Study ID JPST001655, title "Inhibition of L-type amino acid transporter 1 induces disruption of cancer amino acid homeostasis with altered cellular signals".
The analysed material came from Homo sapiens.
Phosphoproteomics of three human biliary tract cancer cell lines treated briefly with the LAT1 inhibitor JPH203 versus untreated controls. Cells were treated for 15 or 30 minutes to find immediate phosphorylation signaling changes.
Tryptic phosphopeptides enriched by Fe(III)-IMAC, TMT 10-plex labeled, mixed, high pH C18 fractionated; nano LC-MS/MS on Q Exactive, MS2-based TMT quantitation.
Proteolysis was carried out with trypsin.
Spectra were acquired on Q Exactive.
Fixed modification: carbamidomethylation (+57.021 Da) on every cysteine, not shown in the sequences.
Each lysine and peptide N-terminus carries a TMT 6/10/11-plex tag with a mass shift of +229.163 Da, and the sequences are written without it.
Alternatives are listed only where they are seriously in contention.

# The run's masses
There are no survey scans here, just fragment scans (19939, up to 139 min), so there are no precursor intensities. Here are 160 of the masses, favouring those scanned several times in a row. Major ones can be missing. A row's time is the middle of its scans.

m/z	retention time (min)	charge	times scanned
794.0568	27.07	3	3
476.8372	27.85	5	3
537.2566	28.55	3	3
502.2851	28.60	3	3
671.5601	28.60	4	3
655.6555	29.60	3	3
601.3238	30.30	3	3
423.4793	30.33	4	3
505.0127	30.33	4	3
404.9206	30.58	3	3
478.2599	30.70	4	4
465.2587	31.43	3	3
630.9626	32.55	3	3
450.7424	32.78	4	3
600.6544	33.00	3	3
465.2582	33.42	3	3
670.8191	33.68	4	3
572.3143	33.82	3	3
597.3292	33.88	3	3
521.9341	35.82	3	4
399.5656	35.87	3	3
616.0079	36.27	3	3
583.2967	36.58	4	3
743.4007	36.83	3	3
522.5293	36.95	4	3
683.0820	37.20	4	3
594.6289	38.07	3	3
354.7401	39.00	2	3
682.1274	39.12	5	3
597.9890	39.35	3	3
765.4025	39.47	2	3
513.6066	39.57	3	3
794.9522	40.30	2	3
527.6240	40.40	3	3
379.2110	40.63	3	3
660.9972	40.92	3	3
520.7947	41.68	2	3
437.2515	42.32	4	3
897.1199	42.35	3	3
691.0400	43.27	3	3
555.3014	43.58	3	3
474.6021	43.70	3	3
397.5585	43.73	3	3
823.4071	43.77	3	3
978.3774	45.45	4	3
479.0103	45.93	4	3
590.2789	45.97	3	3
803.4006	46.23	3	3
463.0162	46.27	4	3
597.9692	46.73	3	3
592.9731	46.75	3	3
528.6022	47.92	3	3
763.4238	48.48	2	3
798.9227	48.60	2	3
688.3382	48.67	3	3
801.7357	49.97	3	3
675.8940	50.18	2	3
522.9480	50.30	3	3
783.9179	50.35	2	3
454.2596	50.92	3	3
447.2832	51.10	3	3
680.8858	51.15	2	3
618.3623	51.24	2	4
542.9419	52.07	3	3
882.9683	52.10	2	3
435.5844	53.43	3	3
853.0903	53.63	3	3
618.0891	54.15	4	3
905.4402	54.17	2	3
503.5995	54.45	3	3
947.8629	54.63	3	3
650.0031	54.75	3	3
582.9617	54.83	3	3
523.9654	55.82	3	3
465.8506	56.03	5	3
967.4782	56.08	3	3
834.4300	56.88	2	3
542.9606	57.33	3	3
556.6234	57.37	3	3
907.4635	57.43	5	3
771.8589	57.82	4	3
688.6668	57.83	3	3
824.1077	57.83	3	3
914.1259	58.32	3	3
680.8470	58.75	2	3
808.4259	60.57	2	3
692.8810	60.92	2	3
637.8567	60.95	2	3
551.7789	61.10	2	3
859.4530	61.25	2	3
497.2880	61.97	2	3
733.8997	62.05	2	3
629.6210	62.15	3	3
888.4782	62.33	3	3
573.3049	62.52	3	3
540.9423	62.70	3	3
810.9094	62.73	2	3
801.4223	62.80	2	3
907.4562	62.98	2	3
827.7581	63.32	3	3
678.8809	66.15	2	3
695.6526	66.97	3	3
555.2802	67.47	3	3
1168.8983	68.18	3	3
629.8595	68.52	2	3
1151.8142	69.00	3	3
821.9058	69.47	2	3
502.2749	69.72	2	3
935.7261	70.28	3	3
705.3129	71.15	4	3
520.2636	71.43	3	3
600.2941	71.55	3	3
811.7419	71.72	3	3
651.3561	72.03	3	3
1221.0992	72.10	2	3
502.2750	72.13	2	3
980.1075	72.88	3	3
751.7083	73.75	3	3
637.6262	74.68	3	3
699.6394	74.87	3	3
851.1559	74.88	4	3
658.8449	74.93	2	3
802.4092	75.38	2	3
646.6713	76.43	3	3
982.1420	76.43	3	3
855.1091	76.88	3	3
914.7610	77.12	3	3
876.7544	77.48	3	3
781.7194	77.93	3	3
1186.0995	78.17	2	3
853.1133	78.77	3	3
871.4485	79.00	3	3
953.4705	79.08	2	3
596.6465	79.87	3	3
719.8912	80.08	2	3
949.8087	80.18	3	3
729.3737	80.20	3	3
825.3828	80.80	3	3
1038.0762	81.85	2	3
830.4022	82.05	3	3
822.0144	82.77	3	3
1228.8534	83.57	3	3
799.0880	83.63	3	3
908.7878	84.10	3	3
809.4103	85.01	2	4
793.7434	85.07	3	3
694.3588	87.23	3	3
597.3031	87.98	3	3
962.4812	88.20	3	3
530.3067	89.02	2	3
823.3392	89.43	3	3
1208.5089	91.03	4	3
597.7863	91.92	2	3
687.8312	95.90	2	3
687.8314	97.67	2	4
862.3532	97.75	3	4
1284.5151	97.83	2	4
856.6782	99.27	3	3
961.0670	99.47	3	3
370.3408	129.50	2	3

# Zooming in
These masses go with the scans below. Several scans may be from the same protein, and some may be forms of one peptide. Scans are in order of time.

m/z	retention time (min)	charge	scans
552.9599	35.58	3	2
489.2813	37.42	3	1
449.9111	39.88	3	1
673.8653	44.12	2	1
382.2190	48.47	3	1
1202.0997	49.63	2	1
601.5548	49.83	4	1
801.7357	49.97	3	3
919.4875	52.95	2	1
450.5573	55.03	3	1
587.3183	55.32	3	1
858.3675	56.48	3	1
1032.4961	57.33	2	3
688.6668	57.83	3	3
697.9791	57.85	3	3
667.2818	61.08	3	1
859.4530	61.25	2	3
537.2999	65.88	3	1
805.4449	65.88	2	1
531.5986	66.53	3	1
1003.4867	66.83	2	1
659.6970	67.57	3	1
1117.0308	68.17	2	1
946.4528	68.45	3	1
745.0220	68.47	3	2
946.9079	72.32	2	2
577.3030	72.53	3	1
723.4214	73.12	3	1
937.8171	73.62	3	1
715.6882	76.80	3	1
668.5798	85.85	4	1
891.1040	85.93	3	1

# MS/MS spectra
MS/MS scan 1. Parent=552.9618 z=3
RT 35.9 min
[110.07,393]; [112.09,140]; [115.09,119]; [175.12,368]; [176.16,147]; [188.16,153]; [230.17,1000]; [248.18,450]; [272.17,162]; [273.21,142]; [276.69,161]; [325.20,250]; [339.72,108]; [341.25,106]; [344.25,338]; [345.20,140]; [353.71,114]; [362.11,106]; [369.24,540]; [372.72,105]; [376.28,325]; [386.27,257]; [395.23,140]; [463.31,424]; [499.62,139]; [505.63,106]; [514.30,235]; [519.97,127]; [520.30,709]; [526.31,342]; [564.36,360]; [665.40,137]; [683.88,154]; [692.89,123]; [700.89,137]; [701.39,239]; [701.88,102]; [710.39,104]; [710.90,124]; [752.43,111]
Fragment annotation: 376.28 (y1), 463.31 (y2), 564.36 (y3), 665.40 (y4), 752.43 (y5), 386.27 (b1), 325.20 (b4-H3PO4^2), 353.71 (b5-H3PO4^2), 520.30 (prec-H3PO4^3), 112.09 (Imm-R-NH3), 230.17 (whole tag)
Call: RPPS[Phospho]GTSTTSK (98%)
Source protein: Ankyrin repeat and SAM domain-containing protein 6 (ANKS6, Q68DC2)

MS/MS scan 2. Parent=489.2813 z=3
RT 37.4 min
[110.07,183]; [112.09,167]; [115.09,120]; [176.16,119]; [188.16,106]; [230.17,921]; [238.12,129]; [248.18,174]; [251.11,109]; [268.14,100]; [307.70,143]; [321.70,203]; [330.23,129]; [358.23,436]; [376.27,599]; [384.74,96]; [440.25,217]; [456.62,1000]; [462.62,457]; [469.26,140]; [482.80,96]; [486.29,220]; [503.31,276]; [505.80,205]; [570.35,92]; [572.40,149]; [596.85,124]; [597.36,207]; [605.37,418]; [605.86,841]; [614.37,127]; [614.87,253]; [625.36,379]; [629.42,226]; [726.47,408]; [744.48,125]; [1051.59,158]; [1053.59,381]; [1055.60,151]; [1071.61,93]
Fragment annotation: 376.27 (y1), 358.23 (b1), 486.29 (b2), 321.70 (b3^2), 572.40 (y3-H3PO4), 629.42 (y4-H3PO4), 726.47 (y5-H3PO4), 469.26 (b2-NH3), 625.36 (b3-NH3), 440.25 (b6-H3PO4^2), 330.23 (a1), 456.62 (prec-H3PO4^3), 112.09 (Imm-R-NH3), 230.17 (whole tag)
Call: QQRPGT[Phospho]IK (99%)
Source protein: Ubiquitin-associated and SH3 domain-containing protein B (UBASH3B, Q8TF42)

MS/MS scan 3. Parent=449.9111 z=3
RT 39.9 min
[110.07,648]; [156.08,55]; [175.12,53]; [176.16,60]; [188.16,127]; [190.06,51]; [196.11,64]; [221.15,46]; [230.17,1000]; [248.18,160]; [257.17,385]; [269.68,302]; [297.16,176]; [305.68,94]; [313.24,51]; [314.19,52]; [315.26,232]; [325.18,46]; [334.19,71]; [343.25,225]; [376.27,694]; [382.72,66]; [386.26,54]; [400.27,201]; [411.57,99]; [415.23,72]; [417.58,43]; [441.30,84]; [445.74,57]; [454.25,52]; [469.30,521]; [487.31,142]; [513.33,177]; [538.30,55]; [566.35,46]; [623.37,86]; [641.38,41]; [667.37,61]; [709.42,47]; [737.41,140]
Fragment annotation: 376.27 (y1), 513.33 (y2), 257.17 (y2^2), 314.19 (y3^2), 343.25 (b1), 400.27 (b2), 305.68 (y3-NH3^2), 667.37 (y4-NH3), 334.19 (y4-NH3^2), 382.72 (y5-NH3^2), 454.25 (y7-H3PO4^2), 469.30 (b3-H3PO4), 566.35 (b4-H3PO4), 623.37 (b5-H3PO4), 737.41 (b6-H3PO4), 315.26 (a1), 110.07 (Imm-H), 230.17 (whole tag)
Call: IGS[Phospho]PGNHK (99%)
Source protein: FYVE, RhoGEF and PH domain-containing protein 6 (FGD6, Q6ZV73)

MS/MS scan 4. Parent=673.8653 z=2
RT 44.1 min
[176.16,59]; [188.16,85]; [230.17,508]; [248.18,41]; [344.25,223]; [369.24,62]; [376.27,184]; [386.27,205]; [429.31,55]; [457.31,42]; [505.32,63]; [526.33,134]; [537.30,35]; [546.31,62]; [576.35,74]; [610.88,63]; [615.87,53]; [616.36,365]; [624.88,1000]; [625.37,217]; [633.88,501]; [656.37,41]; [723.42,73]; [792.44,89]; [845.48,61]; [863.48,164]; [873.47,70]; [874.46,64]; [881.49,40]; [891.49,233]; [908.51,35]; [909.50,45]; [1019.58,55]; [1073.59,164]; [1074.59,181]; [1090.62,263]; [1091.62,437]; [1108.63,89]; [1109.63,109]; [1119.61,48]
Fragment annotation: 376.27 (y1), 505.32 (y2), 576.35 (y3), 723.42 (y4), 386.27 (b1), 457.31 (b2), 792.44 (y5-H3PO4), 863.48 (y6-H3PO4), 526.33 (b3-H3PO4), 873.47 (b6-H3PO4), 429.31 (a2), 624.88 (prec-H3PO4^2), 230.17 (whole tag)
Call: RAS[Phospho]FAEK (99%)
Source protein: Plectin (PLEC, Q15149)

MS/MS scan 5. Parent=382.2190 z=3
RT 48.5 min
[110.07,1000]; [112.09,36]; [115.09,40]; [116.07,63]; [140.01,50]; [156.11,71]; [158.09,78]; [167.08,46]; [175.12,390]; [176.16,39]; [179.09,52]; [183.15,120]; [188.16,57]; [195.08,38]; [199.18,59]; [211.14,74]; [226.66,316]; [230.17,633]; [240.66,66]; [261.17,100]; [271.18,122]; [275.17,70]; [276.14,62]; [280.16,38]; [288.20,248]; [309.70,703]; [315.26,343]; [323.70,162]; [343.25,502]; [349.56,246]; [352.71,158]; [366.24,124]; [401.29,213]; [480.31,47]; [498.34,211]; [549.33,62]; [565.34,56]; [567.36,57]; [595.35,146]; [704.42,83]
Fragment annotation: 175.12 (y1), 288.20 (y2), 401.29 (y3), 498.34 (y4), 343.25 (b1), 480.31 (b2), 240.66 (b2^2), 158.09 (y1-NH3), 271.18 (y2-NH3), 567.36 (y5-H3PO4), 704.42 (y6-H3PO4), 352.71 (y6-H3PO4^2), 549.33 (b3-H3PO4), 275.17 (b3-H3PO4^2), 323.70 (b4-H3PO4^2), 315.26 (a1), 349.56 (prec-H3PO4^3), 183.15 (int PI-CO), 211.14 (int PI), 110.07 (Imm-H), 112.09 (Imm-R-NH3), 230.17 (whole tag)
Call: IHS[Phospho]PIIR (99%)
Source protein: Bromodomain-containing protein 4 (BRD4, O60885)

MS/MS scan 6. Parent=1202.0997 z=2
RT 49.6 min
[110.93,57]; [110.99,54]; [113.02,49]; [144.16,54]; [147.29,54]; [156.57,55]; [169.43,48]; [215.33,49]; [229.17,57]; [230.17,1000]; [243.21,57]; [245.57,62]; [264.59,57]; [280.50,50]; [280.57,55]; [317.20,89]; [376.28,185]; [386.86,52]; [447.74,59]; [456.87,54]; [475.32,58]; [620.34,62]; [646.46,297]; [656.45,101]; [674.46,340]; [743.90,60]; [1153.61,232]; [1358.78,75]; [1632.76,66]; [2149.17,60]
Fragment annotation: 376.28 (y1), 620.34 (y3), 317.20 (b1), 674.46 (b2), 1358.78 (b8), 656.45 (b2-H2O), 646.46 (a2), 230.17 (whole tag)
Call: SKPPPTYES[Phospho]EEEDK (70%); else SKPPPTY[Phospho]ESEEEDK (10%); else SKPPPT[Phospho]YESEEEDK (5%)
Source protein: Bromodomain-containing protein 4 (BRD4, O60885)

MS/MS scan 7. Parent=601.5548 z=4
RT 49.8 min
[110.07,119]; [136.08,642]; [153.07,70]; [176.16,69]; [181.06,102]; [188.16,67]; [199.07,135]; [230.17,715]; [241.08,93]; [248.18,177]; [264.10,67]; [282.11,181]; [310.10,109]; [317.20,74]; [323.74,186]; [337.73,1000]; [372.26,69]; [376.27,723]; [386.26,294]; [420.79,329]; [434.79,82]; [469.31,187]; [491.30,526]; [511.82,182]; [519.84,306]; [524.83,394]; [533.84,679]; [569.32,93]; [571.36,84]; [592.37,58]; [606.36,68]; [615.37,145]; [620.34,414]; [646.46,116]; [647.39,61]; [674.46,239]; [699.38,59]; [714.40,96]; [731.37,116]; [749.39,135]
Fragment annotation: 376.27 (y1), 491.30 (y2), 620.34 (y3), 749.39 (y4), 317.20 (b1), 674.46 (b2), 337.73 (b2^2), 386.26 (b3^2), 434.79 (b4^2), 533.84 (b6^2), 615.37 (b7^2), 731.37 (y4-H2O), 524.83 (b6-H2O^2), 606.36 (b7-H2O^2), 714.40 (b9-H3PO4^2), 646.46 (a2), 136.08 (Imm-Y), 230.17 (whole tag)
Call: SKPPPTYES[Phospho]EEEDK (50%); else SKPPPT[Phospho]YESEEEDK (45%)
Source protein: Bromodomain-containing protein 4 (BRD4, O60885)

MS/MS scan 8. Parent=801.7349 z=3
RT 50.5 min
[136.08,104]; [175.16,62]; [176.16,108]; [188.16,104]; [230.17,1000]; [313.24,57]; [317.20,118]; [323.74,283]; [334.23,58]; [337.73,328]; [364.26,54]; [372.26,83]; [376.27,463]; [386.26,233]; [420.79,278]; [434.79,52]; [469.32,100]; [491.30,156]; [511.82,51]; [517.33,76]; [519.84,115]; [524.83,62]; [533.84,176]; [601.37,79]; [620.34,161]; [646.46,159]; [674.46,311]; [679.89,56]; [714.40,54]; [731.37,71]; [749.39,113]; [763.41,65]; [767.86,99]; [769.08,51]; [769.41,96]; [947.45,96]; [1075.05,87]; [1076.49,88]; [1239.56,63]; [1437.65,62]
Fragment annotation: 376.27 (y1), 491.30 (y2), 620.34 (y3), 749.39 (y4), 317.20 (b1), 674.46 (b2), 337.73 (b2^2), 386.26 (b3^2), 434.79 (b4^2), 533.84 (b6^2), 679.89 (b8^2), 731.37 (y4-H2O), 947.45 (y6-H3PO4), 1076.49 (y7-H3PO4), 1239.56 (y8-H3PO4), 1437.65 (y10-H3PO4), 767.86 (y11-H3PO4^2), 524.83 (b6-H2O^2), 714.40 (b9-H3PO4^2), 646.46 (a2), 769.08 (prec-H3PO4^3), 136.08 (Imm-Y), 230.17 (whole tag), 769.41 (prec-H3PO4^3 iso1)
Call: SKPPPTYES[Phospho]EEEDK (99%)
Source protein: Bromodomain-containing protein 4 (BRD4, O60885)

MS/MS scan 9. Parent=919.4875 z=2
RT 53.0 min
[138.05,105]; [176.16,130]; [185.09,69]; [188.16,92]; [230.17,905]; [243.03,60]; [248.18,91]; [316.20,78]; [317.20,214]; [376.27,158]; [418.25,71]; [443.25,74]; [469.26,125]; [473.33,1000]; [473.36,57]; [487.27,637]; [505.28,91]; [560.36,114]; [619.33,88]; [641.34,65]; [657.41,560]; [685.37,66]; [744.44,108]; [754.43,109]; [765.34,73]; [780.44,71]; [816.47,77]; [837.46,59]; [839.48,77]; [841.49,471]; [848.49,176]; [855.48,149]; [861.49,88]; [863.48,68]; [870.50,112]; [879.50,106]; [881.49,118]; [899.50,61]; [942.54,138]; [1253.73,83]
Fragment annotation: 376.27 (y1), 473.33 (y2), 560.36 (y3), 657.41 (y4), 744.44 (y5), 841.49 (y6), 942.54 (y7), 1253.73 (y10), 317.20 (b1), 418.25 (b2), 487.27 (b3-H3PO4), 685.37 (b5-H3PO4), 765.34 (b5-H2O), 899.50 (b7-H3PO4), 870.50 (prec-H3PO4^2), 185.09 (int PS), 230.17 (whole tag)
Call: STS[Phospho]PTLTPSPSPK (95%)
Source protein: Ankyrin repeat and SAM domain-containing protein 6 (ANKS6, Q68DC2)

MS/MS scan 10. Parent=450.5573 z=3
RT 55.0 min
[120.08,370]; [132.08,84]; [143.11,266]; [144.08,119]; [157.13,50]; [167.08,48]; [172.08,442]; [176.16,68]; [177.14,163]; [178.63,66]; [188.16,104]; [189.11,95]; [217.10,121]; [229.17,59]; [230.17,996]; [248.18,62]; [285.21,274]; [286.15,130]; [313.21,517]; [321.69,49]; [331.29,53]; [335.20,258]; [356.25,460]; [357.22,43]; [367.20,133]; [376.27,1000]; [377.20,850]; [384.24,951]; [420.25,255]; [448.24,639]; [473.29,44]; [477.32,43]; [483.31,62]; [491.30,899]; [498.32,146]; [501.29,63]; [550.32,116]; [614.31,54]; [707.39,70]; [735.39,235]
Fragment annotation: 376.27 (y1), 491.30 (y2), 377.20 (b1), 448.24 (b2), 473.29 (y2-H2O), 707.39 (y4-H3PO4), 384.24 (b2-CH4SO), 614.31 (b4-H3PO4), 420.25 (a2), 120.08 (Imm-F), 230.17 (whole tag)
Call: M[Oxidation]APS[Phospho]FDK (99%)
Source protein: FYVE, RhoGEF and PH domain-containing protein 6 (FGD6, Q6ZV73)

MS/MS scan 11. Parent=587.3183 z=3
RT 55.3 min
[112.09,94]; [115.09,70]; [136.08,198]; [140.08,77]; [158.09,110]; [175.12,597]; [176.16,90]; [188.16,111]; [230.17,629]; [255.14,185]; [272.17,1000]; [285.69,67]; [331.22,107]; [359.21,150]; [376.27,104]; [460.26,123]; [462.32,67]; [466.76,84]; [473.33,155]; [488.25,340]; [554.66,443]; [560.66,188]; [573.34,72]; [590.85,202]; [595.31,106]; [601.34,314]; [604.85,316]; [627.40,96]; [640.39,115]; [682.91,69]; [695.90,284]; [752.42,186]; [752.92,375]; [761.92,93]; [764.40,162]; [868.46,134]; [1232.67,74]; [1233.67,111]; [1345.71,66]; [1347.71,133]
Fragment annotation: 175.12 (y1), 272.17 (y2), 359.21 (b1), 488.25 (b2), 601.34 (b3), 764.40 (b4), 604.85 (b6^2), 158.09 (y1-NH3), 255.14 (y2-NH3), 695.90 (b8-H3PO4^2), 331.22 (a1), 460.26 (a2), 573.34 (a3), 554.66 (prec-H3PO4^3), 112.09 (Imm-R-NH3), 136.08 (Imm-Y), 230.17 (whole tag)
Call: EELYSKVT[Phospho]PR (98%)
Source protein: Ubiquitin-associated and SH3 domain-containing protein B (UBASH3B, Q8TF42)

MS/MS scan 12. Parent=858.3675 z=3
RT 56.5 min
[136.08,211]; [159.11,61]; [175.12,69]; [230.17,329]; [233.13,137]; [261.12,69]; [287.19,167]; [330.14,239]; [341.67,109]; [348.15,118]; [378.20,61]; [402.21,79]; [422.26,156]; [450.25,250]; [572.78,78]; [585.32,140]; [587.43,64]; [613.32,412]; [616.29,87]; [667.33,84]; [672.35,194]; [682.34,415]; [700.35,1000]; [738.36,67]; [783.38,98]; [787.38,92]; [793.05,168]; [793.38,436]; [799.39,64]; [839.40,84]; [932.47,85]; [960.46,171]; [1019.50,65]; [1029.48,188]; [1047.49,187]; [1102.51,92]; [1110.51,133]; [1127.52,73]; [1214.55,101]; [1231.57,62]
Fragment annotation: 175.12 (y1), 287.19 (b1), 450.25 (b2), 613.32 (b3), 700.35 (b4), 960.46 (b6), 1047.49 (b7), 402.21 (y4-H3PO4), 682.34 (b4-H2O), 1029.48 (b7-H2O), 422.26 (a2), 585.32 (a3), 672.35 (a4), 932.47 (a6), 1019.50 (a7), 233.13 (int PY-CO), 261.12 (int PY), 330.14 (int YSP-H2O), 348.15 (int YSP), 136.08 (Imm-Y), 230.17 (whole tag)
Call: GYYSPYSVS[Phospho]GSGSTAGSRTGS[Phospho]R (10%); else GYYSPYSVS[Phospho]GSGSTAGSRT[Phospho]GSR (10%); else GYYSPYSVSGSGS[Phospho]TAGSRTGS[Phospho]R (5%); else GYYSPYSVSGS[Phospho]GSTAGSRTGS[Phospho]R (5%)
Source protein: Plectin (PLEC, Q15149), if the peptide is right

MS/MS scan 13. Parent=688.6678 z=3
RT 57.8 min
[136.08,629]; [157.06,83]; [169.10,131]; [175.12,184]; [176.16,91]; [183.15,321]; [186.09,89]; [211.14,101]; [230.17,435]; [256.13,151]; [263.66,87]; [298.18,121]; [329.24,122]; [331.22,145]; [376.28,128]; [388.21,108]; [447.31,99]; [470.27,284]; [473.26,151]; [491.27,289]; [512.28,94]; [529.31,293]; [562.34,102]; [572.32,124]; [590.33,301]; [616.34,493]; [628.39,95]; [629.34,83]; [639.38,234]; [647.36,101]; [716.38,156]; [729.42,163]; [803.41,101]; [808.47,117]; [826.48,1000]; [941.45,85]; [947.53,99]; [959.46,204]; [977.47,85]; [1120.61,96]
Fragment annotation: 175.12 (y1), 529.31 (y5), 616.34 (y6), 729.42 (y7), 826.48 (y8), 491.27 (b3), 590.33 (b4), 647.36 (b5), 512.28 (y5-NH3), 808.47 (y8-H2O), 473.26 (b3-H2O), 572.32 (b4-H2O), 629.34 (b5-H2O), 716.38 (b6-H3PO4), 803.41 (b7-H3PO4), 977.47 (b9-H3PO4), 562.34 (a4), 169.10 (int PA), 183.15 (int PI-CO), 211.14 (int PI), 256.13 (int SPA), 298.18 (int PIS), 136.08 (Imm-Y), 230.17 (whole tag)
Call: SSSVGS[Phospho]SSSYPISPAVSR (70%); else SSSVGSS[Phospho]SSYPISPAVSR (20%)
Source protein: Plectin (PLEC, Q15149)

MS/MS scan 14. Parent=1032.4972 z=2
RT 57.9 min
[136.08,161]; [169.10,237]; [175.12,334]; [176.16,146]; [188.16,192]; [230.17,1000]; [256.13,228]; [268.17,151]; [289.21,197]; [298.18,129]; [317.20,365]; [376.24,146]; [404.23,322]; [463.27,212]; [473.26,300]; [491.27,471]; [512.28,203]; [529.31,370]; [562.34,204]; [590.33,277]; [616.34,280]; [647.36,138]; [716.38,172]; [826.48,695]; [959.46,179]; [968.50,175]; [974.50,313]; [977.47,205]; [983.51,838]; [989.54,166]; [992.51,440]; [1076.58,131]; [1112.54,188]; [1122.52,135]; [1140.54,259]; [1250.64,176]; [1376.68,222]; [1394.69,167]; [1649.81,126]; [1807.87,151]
Fragment annotation: 175.12 (y1), 529.31 (y5), 616.34 (y6), 826.48 (y8), 989.54 (y9), 1076.58 (y10), 1250.64 (y12), 317.20 (b1), 404.23 (b2), 491.27 (b3), 590.33 (b4), 647.36 (b5), 512.28 (y5-NH3), 1376.68 (y14-H3PO4), 1649.81 (y17-H3PO4), 473.26 (b3-H2O), 716.38 (b6-H3PO4), 977.47 (b9-H3PO4), 1140.54 (b10-H3PO4), 289.21 (a1), 376.24 (a2), 463.27 (a3), 562.34 (a4), 983.51 (prec-H3PO4^2), 169.10 (int PA), 256.13 (int SPA), 268.17 (int PAV), 298.18 (int PIS), 136.08 (Imm-Y), 230.17 (whole tag)
Call: SSSVGS[Phospho]SSSYPISPAVSR (90%)
Source protein: Plectin (PLEC, Q15149)

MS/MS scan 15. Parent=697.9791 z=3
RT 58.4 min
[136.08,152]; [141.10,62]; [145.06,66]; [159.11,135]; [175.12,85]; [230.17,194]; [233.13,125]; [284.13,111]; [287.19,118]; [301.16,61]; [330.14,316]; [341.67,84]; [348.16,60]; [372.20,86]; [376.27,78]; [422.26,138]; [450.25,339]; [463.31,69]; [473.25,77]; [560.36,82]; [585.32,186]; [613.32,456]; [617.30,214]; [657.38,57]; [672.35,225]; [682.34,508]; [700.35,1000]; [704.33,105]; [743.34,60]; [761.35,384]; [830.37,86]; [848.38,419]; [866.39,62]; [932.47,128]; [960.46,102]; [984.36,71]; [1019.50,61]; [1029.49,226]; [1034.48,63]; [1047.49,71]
Fragment annotation: 175.12 (y1), 287.19 (b1), 450.25 (b2), 613.32 (b3), 700.35 (b4), 960.46 (b6), 1047.49 (b7), 301.16 (y3-H3PO4), 372.20 (y4-H3PO4), 473.25 (y5-H3PO4), 617.30 (y7-H3PO4), 704.33 (y8-H3PO4), 761.35 (y9-H3PO4), 848.38 (y10-H3PO4), 1034.48 (y12-H3PO4), 682.34 (b4-H2O), 1029.49 (b7-H2O), 422.26 (a2), 585.32 (a3), 672.35 (a4), 932.47 (a6), 1019.50 (a7), 145.06 (int SG), 330.14 (int YSP-H2O), 348.16 (int YSP), 136.08 (Imm-Y), 230.17 (whole tag)
Call: GYYSPYSVSGSGSTAGS[Phospho]R (70%); else GYYSPYSVSGSGS[Phospho]TAGSR (20%); else GYYSPYSVSGS[Phospho]GSTAGSR (10%)
Source protein: Plectin (PLEC, Q15149)

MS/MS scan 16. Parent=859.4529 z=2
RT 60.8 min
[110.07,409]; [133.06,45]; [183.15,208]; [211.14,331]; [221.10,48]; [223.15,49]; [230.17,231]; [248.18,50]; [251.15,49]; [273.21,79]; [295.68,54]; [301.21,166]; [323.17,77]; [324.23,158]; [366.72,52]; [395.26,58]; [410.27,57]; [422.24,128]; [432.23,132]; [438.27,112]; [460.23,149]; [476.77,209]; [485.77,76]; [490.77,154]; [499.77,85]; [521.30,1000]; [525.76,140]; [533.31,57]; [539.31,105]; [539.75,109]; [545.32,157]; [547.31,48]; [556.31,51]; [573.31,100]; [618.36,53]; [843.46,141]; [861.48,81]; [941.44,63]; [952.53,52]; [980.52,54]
Fragment annotation: no ion series assigned
Call: no peptide assigned

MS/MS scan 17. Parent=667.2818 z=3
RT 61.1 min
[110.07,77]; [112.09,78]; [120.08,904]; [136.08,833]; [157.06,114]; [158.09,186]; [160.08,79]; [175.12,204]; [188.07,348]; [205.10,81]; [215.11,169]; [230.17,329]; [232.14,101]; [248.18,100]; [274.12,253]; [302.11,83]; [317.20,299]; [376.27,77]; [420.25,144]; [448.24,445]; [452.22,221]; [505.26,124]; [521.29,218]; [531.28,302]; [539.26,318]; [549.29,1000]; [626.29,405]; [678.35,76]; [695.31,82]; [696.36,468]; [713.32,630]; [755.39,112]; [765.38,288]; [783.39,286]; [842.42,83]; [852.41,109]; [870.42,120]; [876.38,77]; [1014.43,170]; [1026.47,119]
Fragment annotation: 175.12 (y1), 232.14 (y2), 452.22 (y4), 539.26 (y5), 626.29 (y6), 713.32 (y7), 876.38 (y8), 317.20 (b1), 448.24 (b2), 549.29 (b3), 696.36 (b4), 783.39 (b5), 870.42 (b6), 158.09 (y1-NH3), 215.11 (y2-NH3), 695.31 (y7-H2O), 531.28 (b3-H2O), 678.35 (b4-H2O), 765.38 (b5-H2O), 852.41 (b6-H2O), 1026.47 (b8-H3PO4), 420.25 (a2), 521.29 (a3), 755.39 (a5), 842.42 (a6), 112.09 (Imm-R-NH3), 120.08 (Imm-F), 136.08 (Imm-Y), 230.17 (whole tag)
Call: SMTFSSSS[Phospho]YSSSGYGR (55%); else SMTFSSS[Phospho]SYSSSGYGR (40%)
Source protein: Plectin (PLEC, Q15149)

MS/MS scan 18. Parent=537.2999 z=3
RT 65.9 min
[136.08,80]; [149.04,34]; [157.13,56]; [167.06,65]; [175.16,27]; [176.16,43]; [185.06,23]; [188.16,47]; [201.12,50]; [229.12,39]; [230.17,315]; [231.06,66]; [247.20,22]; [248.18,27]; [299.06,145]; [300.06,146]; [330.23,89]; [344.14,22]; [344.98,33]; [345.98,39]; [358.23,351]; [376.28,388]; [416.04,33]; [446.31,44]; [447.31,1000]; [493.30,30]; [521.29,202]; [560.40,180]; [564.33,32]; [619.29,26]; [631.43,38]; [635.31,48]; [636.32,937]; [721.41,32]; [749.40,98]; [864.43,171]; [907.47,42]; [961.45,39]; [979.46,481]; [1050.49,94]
Fragment annotation: 376.28 (y1), 447.31 (y2), 560.40 (y3), 631.43 (y4), 358.23 (b1), 521.29 (b2), 636.32 (b3), 749.40 (b4), 864.43 (b5), 979.46 (b6), 1050.49 (b7), 619.29 (b3-NH3), 961.45 (b6-H2O), 330.23 (a1), 493.30 (a2), 721.41 (a4), 201.12 (int DI-CO), 229.12 (int DI), 231.06 (int DD), 344.14 (int DID), 136.08 (Imm-Y), 230.17 (whole tag)
Call: QYDIDDAIAK (99%)
Source protein: Plectin (PLEC, Q15149)

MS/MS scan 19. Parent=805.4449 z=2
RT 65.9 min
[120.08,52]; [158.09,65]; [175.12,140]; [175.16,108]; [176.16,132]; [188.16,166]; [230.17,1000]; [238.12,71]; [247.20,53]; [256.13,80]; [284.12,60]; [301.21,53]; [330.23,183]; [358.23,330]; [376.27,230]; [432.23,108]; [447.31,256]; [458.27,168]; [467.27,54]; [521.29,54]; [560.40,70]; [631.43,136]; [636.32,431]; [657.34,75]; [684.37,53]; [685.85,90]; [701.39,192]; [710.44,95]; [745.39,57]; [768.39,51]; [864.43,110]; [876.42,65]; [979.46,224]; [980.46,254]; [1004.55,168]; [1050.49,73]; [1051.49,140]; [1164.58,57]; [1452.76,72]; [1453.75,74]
Same neutral mass as scan 18, at another charge and at about the same time. The peaks in common include scan 18's b3, b5, b6, b7, y1, y2, y3 and y4.
Fragment annotation: 376.27 (y1), 447.31 (y2), 560.40 (y3), 631.43 (y4), 358.23 (b1), 521.29 (b2), 636.32 (b3), 864.43 (b5), 979.46 (b6), 1050.49 (b7), 330.23 (a1), 230.17 (whole tag), 980.46 (b6 iso1)
Call: QYDIDDAIAK (99%)
Source protein: Plectin (PLEC, Q15149)

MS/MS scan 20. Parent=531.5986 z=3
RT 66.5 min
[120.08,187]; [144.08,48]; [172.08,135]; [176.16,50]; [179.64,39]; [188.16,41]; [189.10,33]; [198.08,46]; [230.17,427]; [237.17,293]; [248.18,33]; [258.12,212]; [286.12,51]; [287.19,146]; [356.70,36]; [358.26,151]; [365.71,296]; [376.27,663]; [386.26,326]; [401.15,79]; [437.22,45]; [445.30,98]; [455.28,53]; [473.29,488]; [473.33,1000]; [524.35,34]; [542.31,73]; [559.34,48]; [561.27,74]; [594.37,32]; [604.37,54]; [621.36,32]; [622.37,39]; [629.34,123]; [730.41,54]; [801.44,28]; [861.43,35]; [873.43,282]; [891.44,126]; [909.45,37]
Fragment annotation: 376.27 (y1), 473.33 (y2), 237.17 (y2^2), 604.37 (y3), 287.19 (b1), 386.26 (b2), 473.29 (b3), 455.28 (b3-H2O), 542.31 (b4-H2O), 629.34 (b5-H3PO4), 891.44 (b7-H3PO4), 358.26 (a2), 445.30 (a3), 120.08 (Imm-F), 230.17 (whole tag)
Call: GVSSS[Phospho]FDMPK (65%); else GVSS[Phospho]SFDMPK (25%); else GVS[Phospho]SSFDMPK (5%)
Source protein: FYVE, RhoGEF and PH domain-containing protein 6 (FGD6, Q6ZV73)

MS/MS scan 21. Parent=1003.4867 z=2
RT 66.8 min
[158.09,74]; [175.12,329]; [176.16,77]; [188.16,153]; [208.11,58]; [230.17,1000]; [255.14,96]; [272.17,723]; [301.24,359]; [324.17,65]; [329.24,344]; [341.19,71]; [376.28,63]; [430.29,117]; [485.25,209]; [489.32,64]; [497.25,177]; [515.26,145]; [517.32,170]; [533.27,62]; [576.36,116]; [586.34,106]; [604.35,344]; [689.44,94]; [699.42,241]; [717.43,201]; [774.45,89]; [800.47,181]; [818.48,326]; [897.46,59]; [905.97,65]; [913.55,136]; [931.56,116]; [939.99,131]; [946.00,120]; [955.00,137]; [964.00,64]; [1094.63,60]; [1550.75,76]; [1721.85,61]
Fragment annotation: 175.12 (y1), 272.17 (y2), 329.24 (b1), 430.29 (b2), 517.32 (b3), 604.35 (b4), 717.43 (b5), 818.48 (b6), 931.56 (b7), 1094.63 (b8), 158.09 (y1-NH3), 255.14 (y2-NH3), 341.19 (y3-H3PO4), 515.26 (y5-H3PO4), 586.34 (b4-H2O), 699.42 (b5-H2O), 800.47 (b6-H2O), 913.55 (b7-H2O), 301.24 (a1), 489.32 (a3), 576.36 (a4), 689.44 (a5), 230.17 (whole tag)
Call: VTSSITIYPSDSSS[Phospho]PR (95%)
Source protein: Leucine zipper protein 1 (LUZP1, Q86V48)

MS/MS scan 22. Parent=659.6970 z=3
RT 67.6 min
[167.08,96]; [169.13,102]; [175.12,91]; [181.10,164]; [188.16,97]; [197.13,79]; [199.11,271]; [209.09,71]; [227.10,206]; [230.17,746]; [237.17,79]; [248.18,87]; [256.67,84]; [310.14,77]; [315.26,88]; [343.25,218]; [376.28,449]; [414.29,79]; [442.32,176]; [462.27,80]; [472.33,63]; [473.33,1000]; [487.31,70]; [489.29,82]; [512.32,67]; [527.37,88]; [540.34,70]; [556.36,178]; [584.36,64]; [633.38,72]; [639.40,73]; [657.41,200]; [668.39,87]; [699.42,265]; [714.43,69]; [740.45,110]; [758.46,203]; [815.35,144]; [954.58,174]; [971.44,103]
Fragment annotation: 376.28 (y1), 473.33 (y2), 237.17 (y2^2), 699.42 (y4), 343.25 (b1), 442.32 (b2), 556.36 (b3), 657.41 (b4), 758.46 (b5), 584.36 (y3-H2O), 639.40 (b4-H2O), 740.45 (b5-H2O), 954.58 (b7-H3PO4), 315.26 (a1), 199.11 (int PE-CO), 209.09 (int PE-H2O), 227.10 (int PE), 230.17 (whole tag)
Call: LVNTTIT[Phospho]PEPEPK (99%)
Source protein: Leucine zipper protein 1 (LUZP1, Q86V48)

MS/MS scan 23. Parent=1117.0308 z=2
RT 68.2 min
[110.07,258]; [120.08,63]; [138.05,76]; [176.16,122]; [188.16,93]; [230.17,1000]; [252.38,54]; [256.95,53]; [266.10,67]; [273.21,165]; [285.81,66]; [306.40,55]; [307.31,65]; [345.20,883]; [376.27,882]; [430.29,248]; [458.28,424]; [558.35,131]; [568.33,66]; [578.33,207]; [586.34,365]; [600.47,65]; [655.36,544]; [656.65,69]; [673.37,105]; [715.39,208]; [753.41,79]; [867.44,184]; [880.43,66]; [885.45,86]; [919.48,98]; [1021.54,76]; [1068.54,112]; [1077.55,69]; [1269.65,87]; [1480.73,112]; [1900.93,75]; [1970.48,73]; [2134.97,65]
Fragment annotation: 376.27 (y1), 578.33 (y3), 715.39 (y4), 919.48 (y6), 1480.73 (y11), 345.20 (b1), 458.28 (b2), 586.34 (b3), 568.33 (b3-H2O), 655.36 (b4-H3PO4), 867.44 (b6-H3PO4), 430.29 (a2), 558.35 (a3), 110.07 (Imm-H), 120.08 (Imm-F), 230.17 (whole tag)
Call: DLQS[Phospho]PDFTTGFHSDK (65%); else DLQSPDFTT[Phospho]GFHSDK (20%); else DLQSPDFT[Phospho]TGFHSDK (15%)
Source protein: Inhibitor of Bruton tyrosine kinase (IBTK, Q9P2D0)

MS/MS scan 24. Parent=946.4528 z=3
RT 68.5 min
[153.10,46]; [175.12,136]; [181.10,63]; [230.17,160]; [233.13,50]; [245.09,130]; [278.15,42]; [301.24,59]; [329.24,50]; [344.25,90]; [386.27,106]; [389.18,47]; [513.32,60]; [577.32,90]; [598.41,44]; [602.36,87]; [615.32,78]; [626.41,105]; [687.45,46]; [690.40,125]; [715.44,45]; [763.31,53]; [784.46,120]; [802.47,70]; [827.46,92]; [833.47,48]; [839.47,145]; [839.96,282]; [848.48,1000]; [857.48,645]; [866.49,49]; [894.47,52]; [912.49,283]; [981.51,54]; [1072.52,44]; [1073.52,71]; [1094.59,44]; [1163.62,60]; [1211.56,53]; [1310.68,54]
Fragment annotation: no ion series assigned
Call: no confident match

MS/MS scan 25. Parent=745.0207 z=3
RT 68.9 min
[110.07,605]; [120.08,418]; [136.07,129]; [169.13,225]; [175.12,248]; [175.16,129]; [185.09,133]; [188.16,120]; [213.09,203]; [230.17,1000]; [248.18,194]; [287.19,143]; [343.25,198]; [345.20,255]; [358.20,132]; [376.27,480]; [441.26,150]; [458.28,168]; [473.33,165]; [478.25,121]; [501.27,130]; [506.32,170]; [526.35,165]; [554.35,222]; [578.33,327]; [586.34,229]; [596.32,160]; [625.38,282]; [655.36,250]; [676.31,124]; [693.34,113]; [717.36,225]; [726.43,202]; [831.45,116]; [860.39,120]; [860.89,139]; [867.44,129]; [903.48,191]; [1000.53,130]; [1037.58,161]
Fragment annotation: 376.27 (y1), 578.33 (y3), 358.20 (y4^2), 345.20 (b1), 458.28 (b2), 586.34 (b3), 655.36 (b4-H3PO4), 867.44 (b6-H3PO4), 110.07 (Imm-H), 120.08 (Imm-F), 230.17 (whole tag)
Call: DLQS[Phospho]PDFTTGFHSDK (98%)
Source protein: Inhibitor of Bruton tyrosine kinase (IBTK, Q9P2D0)

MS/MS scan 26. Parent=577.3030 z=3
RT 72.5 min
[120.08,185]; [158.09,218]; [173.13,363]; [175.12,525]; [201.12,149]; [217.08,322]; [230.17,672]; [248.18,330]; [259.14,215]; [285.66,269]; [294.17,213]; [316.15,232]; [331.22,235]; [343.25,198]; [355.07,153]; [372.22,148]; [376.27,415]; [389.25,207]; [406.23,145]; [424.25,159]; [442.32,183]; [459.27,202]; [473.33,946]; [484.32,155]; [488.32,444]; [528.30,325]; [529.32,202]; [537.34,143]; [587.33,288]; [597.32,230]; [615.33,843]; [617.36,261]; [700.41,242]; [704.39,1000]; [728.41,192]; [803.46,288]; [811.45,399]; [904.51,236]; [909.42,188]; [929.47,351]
Fragment annotation: 175.12 (y1), 389.25 (y3), 488.32 (y4), 617.36 (y5), 704.39 (y6), 803.46 (y7), 904.51 (y8), 331.22 (b1), 459.27 (b2), 158.09 (y1-NH3), 259.14 (y2-NH3), 372.22 (y3-NH3), 528.30 (b3-H3PO4), 615.33 (b4-H3PO4), 728.41 (b5-H3PO4), 909.42 (b6-H2O), 173.13 (int SL-CO), 201.12 (int SL), 217.08 (int SE), 316.15 (int VSE), 230.17 (whole tag)
Call: TQS[Phospho]SLTVSEVLTR (80%); else TQSS[Phospho]LTVSEVLTR (20%)
Source protein: Leucine zipper protein 1 (LUZP1, Q86V48)

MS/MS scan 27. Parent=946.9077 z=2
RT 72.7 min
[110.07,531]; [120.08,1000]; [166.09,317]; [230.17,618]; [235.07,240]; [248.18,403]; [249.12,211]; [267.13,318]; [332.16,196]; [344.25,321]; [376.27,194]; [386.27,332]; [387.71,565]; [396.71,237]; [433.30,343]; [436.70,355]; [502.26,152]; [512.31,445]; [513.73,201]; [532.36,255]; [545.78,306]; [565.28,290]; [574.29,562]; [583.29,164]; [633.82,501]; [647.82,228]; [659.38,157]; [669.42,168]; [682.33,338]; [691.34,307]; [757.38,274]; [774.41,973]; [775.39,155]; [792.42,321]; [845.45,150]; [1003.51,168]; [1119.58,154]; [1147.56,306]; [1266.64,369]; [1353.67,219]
Fragment annotation: 166.09 (y1), 267.13 (y2), 386.27 (b1), 249.12 (y2-H2O), 512.31 (b3-H3PO4), 659.38 (b4-H3PO4), 774.41 (b5-H3PO4), 845.45 (b6-H3PO4), 513.73 (b7-H2O^2), 1003.51 (b8-H3PO4), 502.26 (b8-H3PO4^2), 545.78 (b9-H3PO4^2), 1147.56 (b10-H3PO4), 574.29 (b10-H3PO4^2), 647.82 (b11-H3PO4^2), 691.34 (b12-H3PO4^2), 235.07 (int SM[Oxidation]), 120.08 (Imm-F), 230.17 (whole tag)
Call: RGS[Phospho]FDATGSGFSM[Oxidation]TF (99%)
Source protein: Plectin (PLEC, Q15149)

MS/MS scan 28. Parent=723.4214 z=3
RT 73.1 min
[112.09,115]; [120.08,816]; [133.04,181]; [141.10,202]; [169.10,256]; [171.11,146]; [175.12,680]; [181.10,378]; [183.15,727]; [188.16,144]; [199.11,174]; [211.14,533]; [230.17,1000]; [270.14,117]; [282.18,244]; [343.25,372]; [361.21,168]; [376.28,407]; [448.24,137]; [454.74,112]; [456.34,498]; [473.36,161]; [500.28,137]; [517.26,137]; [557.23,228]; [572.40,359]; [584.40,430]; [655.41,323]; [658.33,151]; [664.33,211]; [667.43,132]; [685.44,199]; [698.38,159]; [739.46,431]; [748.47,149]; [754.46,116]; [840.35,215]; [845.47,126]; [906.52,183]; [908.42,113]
Fragment annotation: no ion series assigned
Call: no peptide assigned

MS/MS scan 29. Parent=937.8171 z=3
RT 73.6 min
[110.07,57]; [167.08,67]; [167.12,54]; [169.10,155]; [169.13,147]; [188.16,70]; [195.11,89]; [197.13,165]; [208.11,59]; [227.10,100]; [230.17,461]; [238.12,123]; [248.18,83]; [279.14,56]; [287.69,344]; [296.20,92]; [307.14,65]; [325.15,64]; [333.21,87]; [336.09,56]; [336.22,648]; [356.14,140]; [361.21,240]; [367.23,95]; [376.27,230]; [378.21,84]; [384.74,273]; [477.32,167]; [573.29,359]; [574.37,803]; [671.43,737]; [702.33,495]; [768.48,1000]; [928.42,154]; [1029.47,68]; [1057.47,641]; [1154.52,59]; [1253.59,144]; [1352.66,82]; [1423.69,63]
Fragment annotation: 376.27 (y1), 477.32 (y2), 574.37 (y3), 287.69 (y3^2), 671.43 (y4), 336.22 (y4^2), 768.48 (y5), 384.74 (y5^2), 361.21 (b1), 573.29 (b3), 702.33 (b4), 928.42 (b6), 1057.47 (b7), 1154.52 (b8), 1253.59 (b9), 1352.66 (b10), 1423.69 (b11), 333.21 (a1), 1029.47 (a7), 167.12 (int PP-CO), 169.10 (int PA), 169.13 (int PV-CO), 195.11 (int PP), 197.13 (int PV), 227.10 (int EP), 296.20 (int PVV), 336.09 (int S[Phospho]PA), 356.14 (int EPE), 367.23 (int PVVA), 230.17 (whole tag)
Call: MPDEPEEPVVAVSS[Phospho]PAVPPPTK (75%); else MPDEPEEPVVAVS[Phospho]SPAVPPPTK (25%)
Source protein: Bromodomain-containing protein 4 (BRD4, O60885)

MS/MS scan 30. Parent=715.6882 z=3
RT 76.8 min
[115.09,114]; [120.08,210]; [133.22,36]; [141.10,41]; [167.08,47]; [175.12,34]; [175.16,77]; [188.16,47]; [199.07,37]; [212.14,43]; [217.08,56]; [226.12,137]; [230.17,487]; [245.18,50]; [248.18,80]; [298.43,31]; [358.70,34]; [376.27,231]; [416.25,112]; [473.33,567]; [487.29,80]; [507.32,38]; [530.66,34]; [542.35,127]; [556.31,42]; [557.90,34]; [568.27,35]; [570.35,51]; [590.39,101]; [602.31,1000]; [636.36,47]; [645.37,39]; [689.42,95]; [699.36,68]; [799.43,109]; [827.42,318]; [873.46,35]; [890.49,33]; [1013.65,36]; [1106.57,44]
Fragment annotation: 376.27 (y1), 473.33 (y2), 416.25 (b1), 487.29 (b2), 602.31 (b3), 699.36 (b4), 827.42 (b5), 542.35 (y3-H3PO4), 689.42 (y4-H3PO4), 890.49 (y6-H3PO4), 1106.57 (y8-H3PO4), 799.43 (a5), 199.07 (int SE-H2O), 217.08 (int SE), 226.12 (int PQ), 120.08 (Imm-F), 230.17 (whole tag)
Call: WADPQISESNFS[Phospho]PK selected as M+1 (98%)
Source protein: ADP-ribose pyrophosphatase, mitochondrial (NUDT9, Q9BW91)

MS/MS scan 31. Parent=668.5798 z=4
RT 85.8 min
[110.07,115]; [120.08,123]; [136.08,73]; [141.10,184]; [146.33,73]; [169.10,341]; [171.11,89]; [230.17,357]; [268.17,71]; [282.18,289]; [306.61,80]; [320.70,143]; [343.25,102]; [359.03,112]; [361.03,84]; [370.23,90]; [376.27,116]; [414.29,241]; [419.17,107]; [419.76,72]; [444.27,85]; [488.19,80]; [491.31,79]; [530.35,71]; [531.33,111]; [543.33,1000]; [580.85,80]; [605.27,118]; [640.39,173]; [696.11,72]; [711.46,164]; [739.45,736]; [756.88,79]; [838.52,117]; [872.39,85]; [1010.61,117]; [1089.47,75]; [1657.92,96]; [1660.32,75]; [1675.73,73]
Fragment annotation: 343.25 (b1), 414.29 (b2), 543.33 (b3), 640.39 (b4), 739.45 (b5), 838.52 (b6), 1010.61 (b8), 169.10 (y2-H2O), 605.27 (y6-H3PO4), 711.46 (a5), 171.11 (int VA), 282.18 (int PAL), 110.07 (Imm-H), 230.17 (whole tag)
Call: LAEPVVATPALVAAAPTS[Phospho]PDHS[Phospho]PA (40%); else LAEPVVAT[Phospho]PALVAAAPTSPDHS[Phospho]PA (35%); else LAEPVVATPALVAAAPT[Phospho]SPDHS[Phospho]PA (10%)
Source protein: Voltage-dependent calcium channel beta subunit-associated regulatory protein (CBARP, Q8N350)

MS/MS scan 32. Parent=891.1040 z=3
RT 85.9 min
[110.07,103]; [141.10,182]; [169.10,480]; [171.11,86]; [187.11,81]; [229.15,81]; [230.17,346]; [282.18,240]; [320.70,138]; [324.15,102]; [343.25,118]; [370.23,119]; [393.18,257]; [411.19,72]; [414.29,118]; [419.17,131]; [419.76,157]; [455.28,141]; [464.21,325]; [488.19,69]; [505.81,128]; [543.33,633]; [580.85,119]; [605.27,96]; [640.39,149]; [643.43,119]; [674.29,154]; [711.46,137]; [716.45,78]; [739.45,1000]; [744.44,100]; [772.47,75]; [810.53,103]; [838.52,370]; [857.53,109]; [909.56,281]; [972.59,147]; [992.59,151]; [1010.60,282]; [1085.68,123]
Fragment annotation: 187.11 (y2), 343.25 (b1), 414.29 (b2), 543.33 (b3), 640.39 (b4), 739.45 (b5), 838.52 (b6), 909.56 (b7), 1010.60 (b8), 169.10 (y2-H2O), 605.27 (y6-H3PO4), 992.59 (b8-H2O), 711.46 (a5), 810.53 (a6), 171.11 (int VA), 282.18 (int PAL), 110.07 (Imm-H), 230.17 (whole tag)
Call: LAEPVVATPALVAAAPTS[Phospho]PDHS[Phospho]PA (65%); else LAEPVVATPALVAAAPT[Phospho]SPDHS[Phospho]PA (20%)
Source protein: Voltage-dependent calcium channel beta subunit-associated regulatory protein (CBARP, Q8N350)

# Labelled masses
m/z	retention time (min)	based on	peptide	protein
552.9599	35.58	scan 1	RPPS[Phospho]GTSTTSK	ANKS6
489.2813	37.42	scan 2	QQRPGT[Phospho]IK	UBASH3B
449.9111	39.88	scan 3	IGS[Phospho]PGNHK	FGD6
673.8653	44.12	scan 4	RAS[Phospho]FAEK	PLEC
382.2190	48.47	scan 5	IHS[Phospho]PIIR	BRD4
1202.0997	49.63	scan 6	SKPPPTYES[Phospho]EEEDK (site uncertain)	BRD4
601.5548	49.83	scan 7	SKPPPTYES[Phospho]EEEDK (site uncertain)	BRD4
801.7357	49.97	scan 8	SKPPPTYES[Phospho]EEEDK	BRD4
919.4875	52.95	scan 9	STS[Phospho]PTLTPSPSPK	ANKS6
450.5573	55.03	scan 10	M[Oxidation]APS[Phospho]FDK	FGD6
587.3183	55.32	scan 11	EELYSKVT[Phospho]PR	UBASH3B
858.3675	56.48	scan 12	GYYSPYSVS[Phospho]GSGSTAGSRTGS[Phospho]R (only a guess)	PLEC, if the peptide is right
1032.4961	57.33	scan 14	SSSVGS[Phospho]SSSYPISPAVSR	PLEC
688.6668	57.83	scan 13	SSSVGS[Phospho]SSSYPISPAVSR (site uncertain)	PLEC
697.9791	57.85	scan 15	GYYSPYSVSGSGSTAGS[Phospho]R (site uncertain)	PLEC
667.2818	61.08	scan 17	SMTFSSSS[Phospho]YSSSGYGR (site uncertain)	PLEC
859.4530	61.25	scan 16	unlabelled	-
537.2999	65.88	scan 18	QYDIDDAIAK	PLEC
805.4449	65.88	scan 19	QYDIDDAIAK	PLEC
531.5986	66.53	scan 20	GVSSS[Phospho]FDMPK (site uncertain)	FGD6
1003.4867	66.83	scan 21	VTSSITIYPSDSSS[Phospho]PR	LUZP1
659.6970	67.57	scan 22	LVNTTIT[Phospho]PEPEPK	LUZP1
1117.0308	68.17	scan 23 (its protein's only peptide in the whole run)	DLQS[Phospho]PDFTTGFHSDK (site uncertain)	IBTK (rests on one peptide)
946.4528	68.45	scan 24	unlabelled	-
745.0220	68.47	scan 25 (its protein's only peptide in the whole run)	DLQS[Phospho]PDFTTGFHSDK	IBTK (rests on one peptide)
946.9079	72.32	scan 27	RGS[Phospho]FDATGSGFSM[Oxidation]TF	PLEC
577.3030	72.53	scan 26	TQS[Phospho]SLTVSEVLTR (site uncertain)	LUZP1
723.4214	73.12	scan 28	unlabelled	-
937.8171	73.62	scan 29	MPDEPEEPVVAVSS[Phospho]PAVPPPTK (site uncertain)	BRD4
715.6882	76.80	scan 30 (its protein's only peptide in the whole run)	WADPQISESNFS[Phospho]PK selected as M+1	NUDT9 (rests on one peptide)
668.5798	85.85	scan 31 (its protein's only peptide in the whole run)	LAEPVVATPALVAAAPTS[Phospho]PDHS[Phospho]PA (site uncertain)	CBARP (rests on one peptide)
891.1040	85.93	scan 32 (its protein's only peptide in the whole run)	LAEPVVATPALVAAAPTS[Phospho]PDHS[Phospho]PA (site uncertain)	CBARP (rests on one peptide)

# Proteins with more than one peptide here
- Scans 1 and 9: 2 peptides of Ankyrin repeat and SAM domain-containing protein 6 (ANKS6, Q68DC2). These scans cover residues 721-744 of its 871 residues.
- Scans 2 and 11: 2 peptides of Ubiquitin-associated and SH3 domain-containing protein B (UBASH3B, Q8TF42). These scans cover residues 16-25 and 29-36 of its 649 residues.
- Scans 3, 10 and 20: 3 peptides of FYVE, RhoGEF and PH domain-containing protein 6 (FGD6, Q6ZV73). These scans cover residues 414-420, 550-559 and 1291-1298 of its 1430 residues.
- Scans 4, 13, 14, 15, 17, 18, 19 and 27: 6 peptides of Plectin (PLEC, Q15149). These scans cover residues 1719-1725, 4339-4348, 4384-4401, 4610-4627 and 4640-4666 of its 4684 residues. Scan 12 may belong here too.
- Scans 5, 6, 7, 8 and 29: 3 peptides of Bromodomain-containing protein 4 (BRD4, O60885). These scans cover residues 457-478, 593-606 and 1115-1121 of its 1362 residues.
- Scans 21, 22 and 26: 3 peptides of Leucine zipper protein 1 (LUZP1, Q86V48). These scans cover residues 673-685, 792-807 and 993-1005 of its 1076 residues.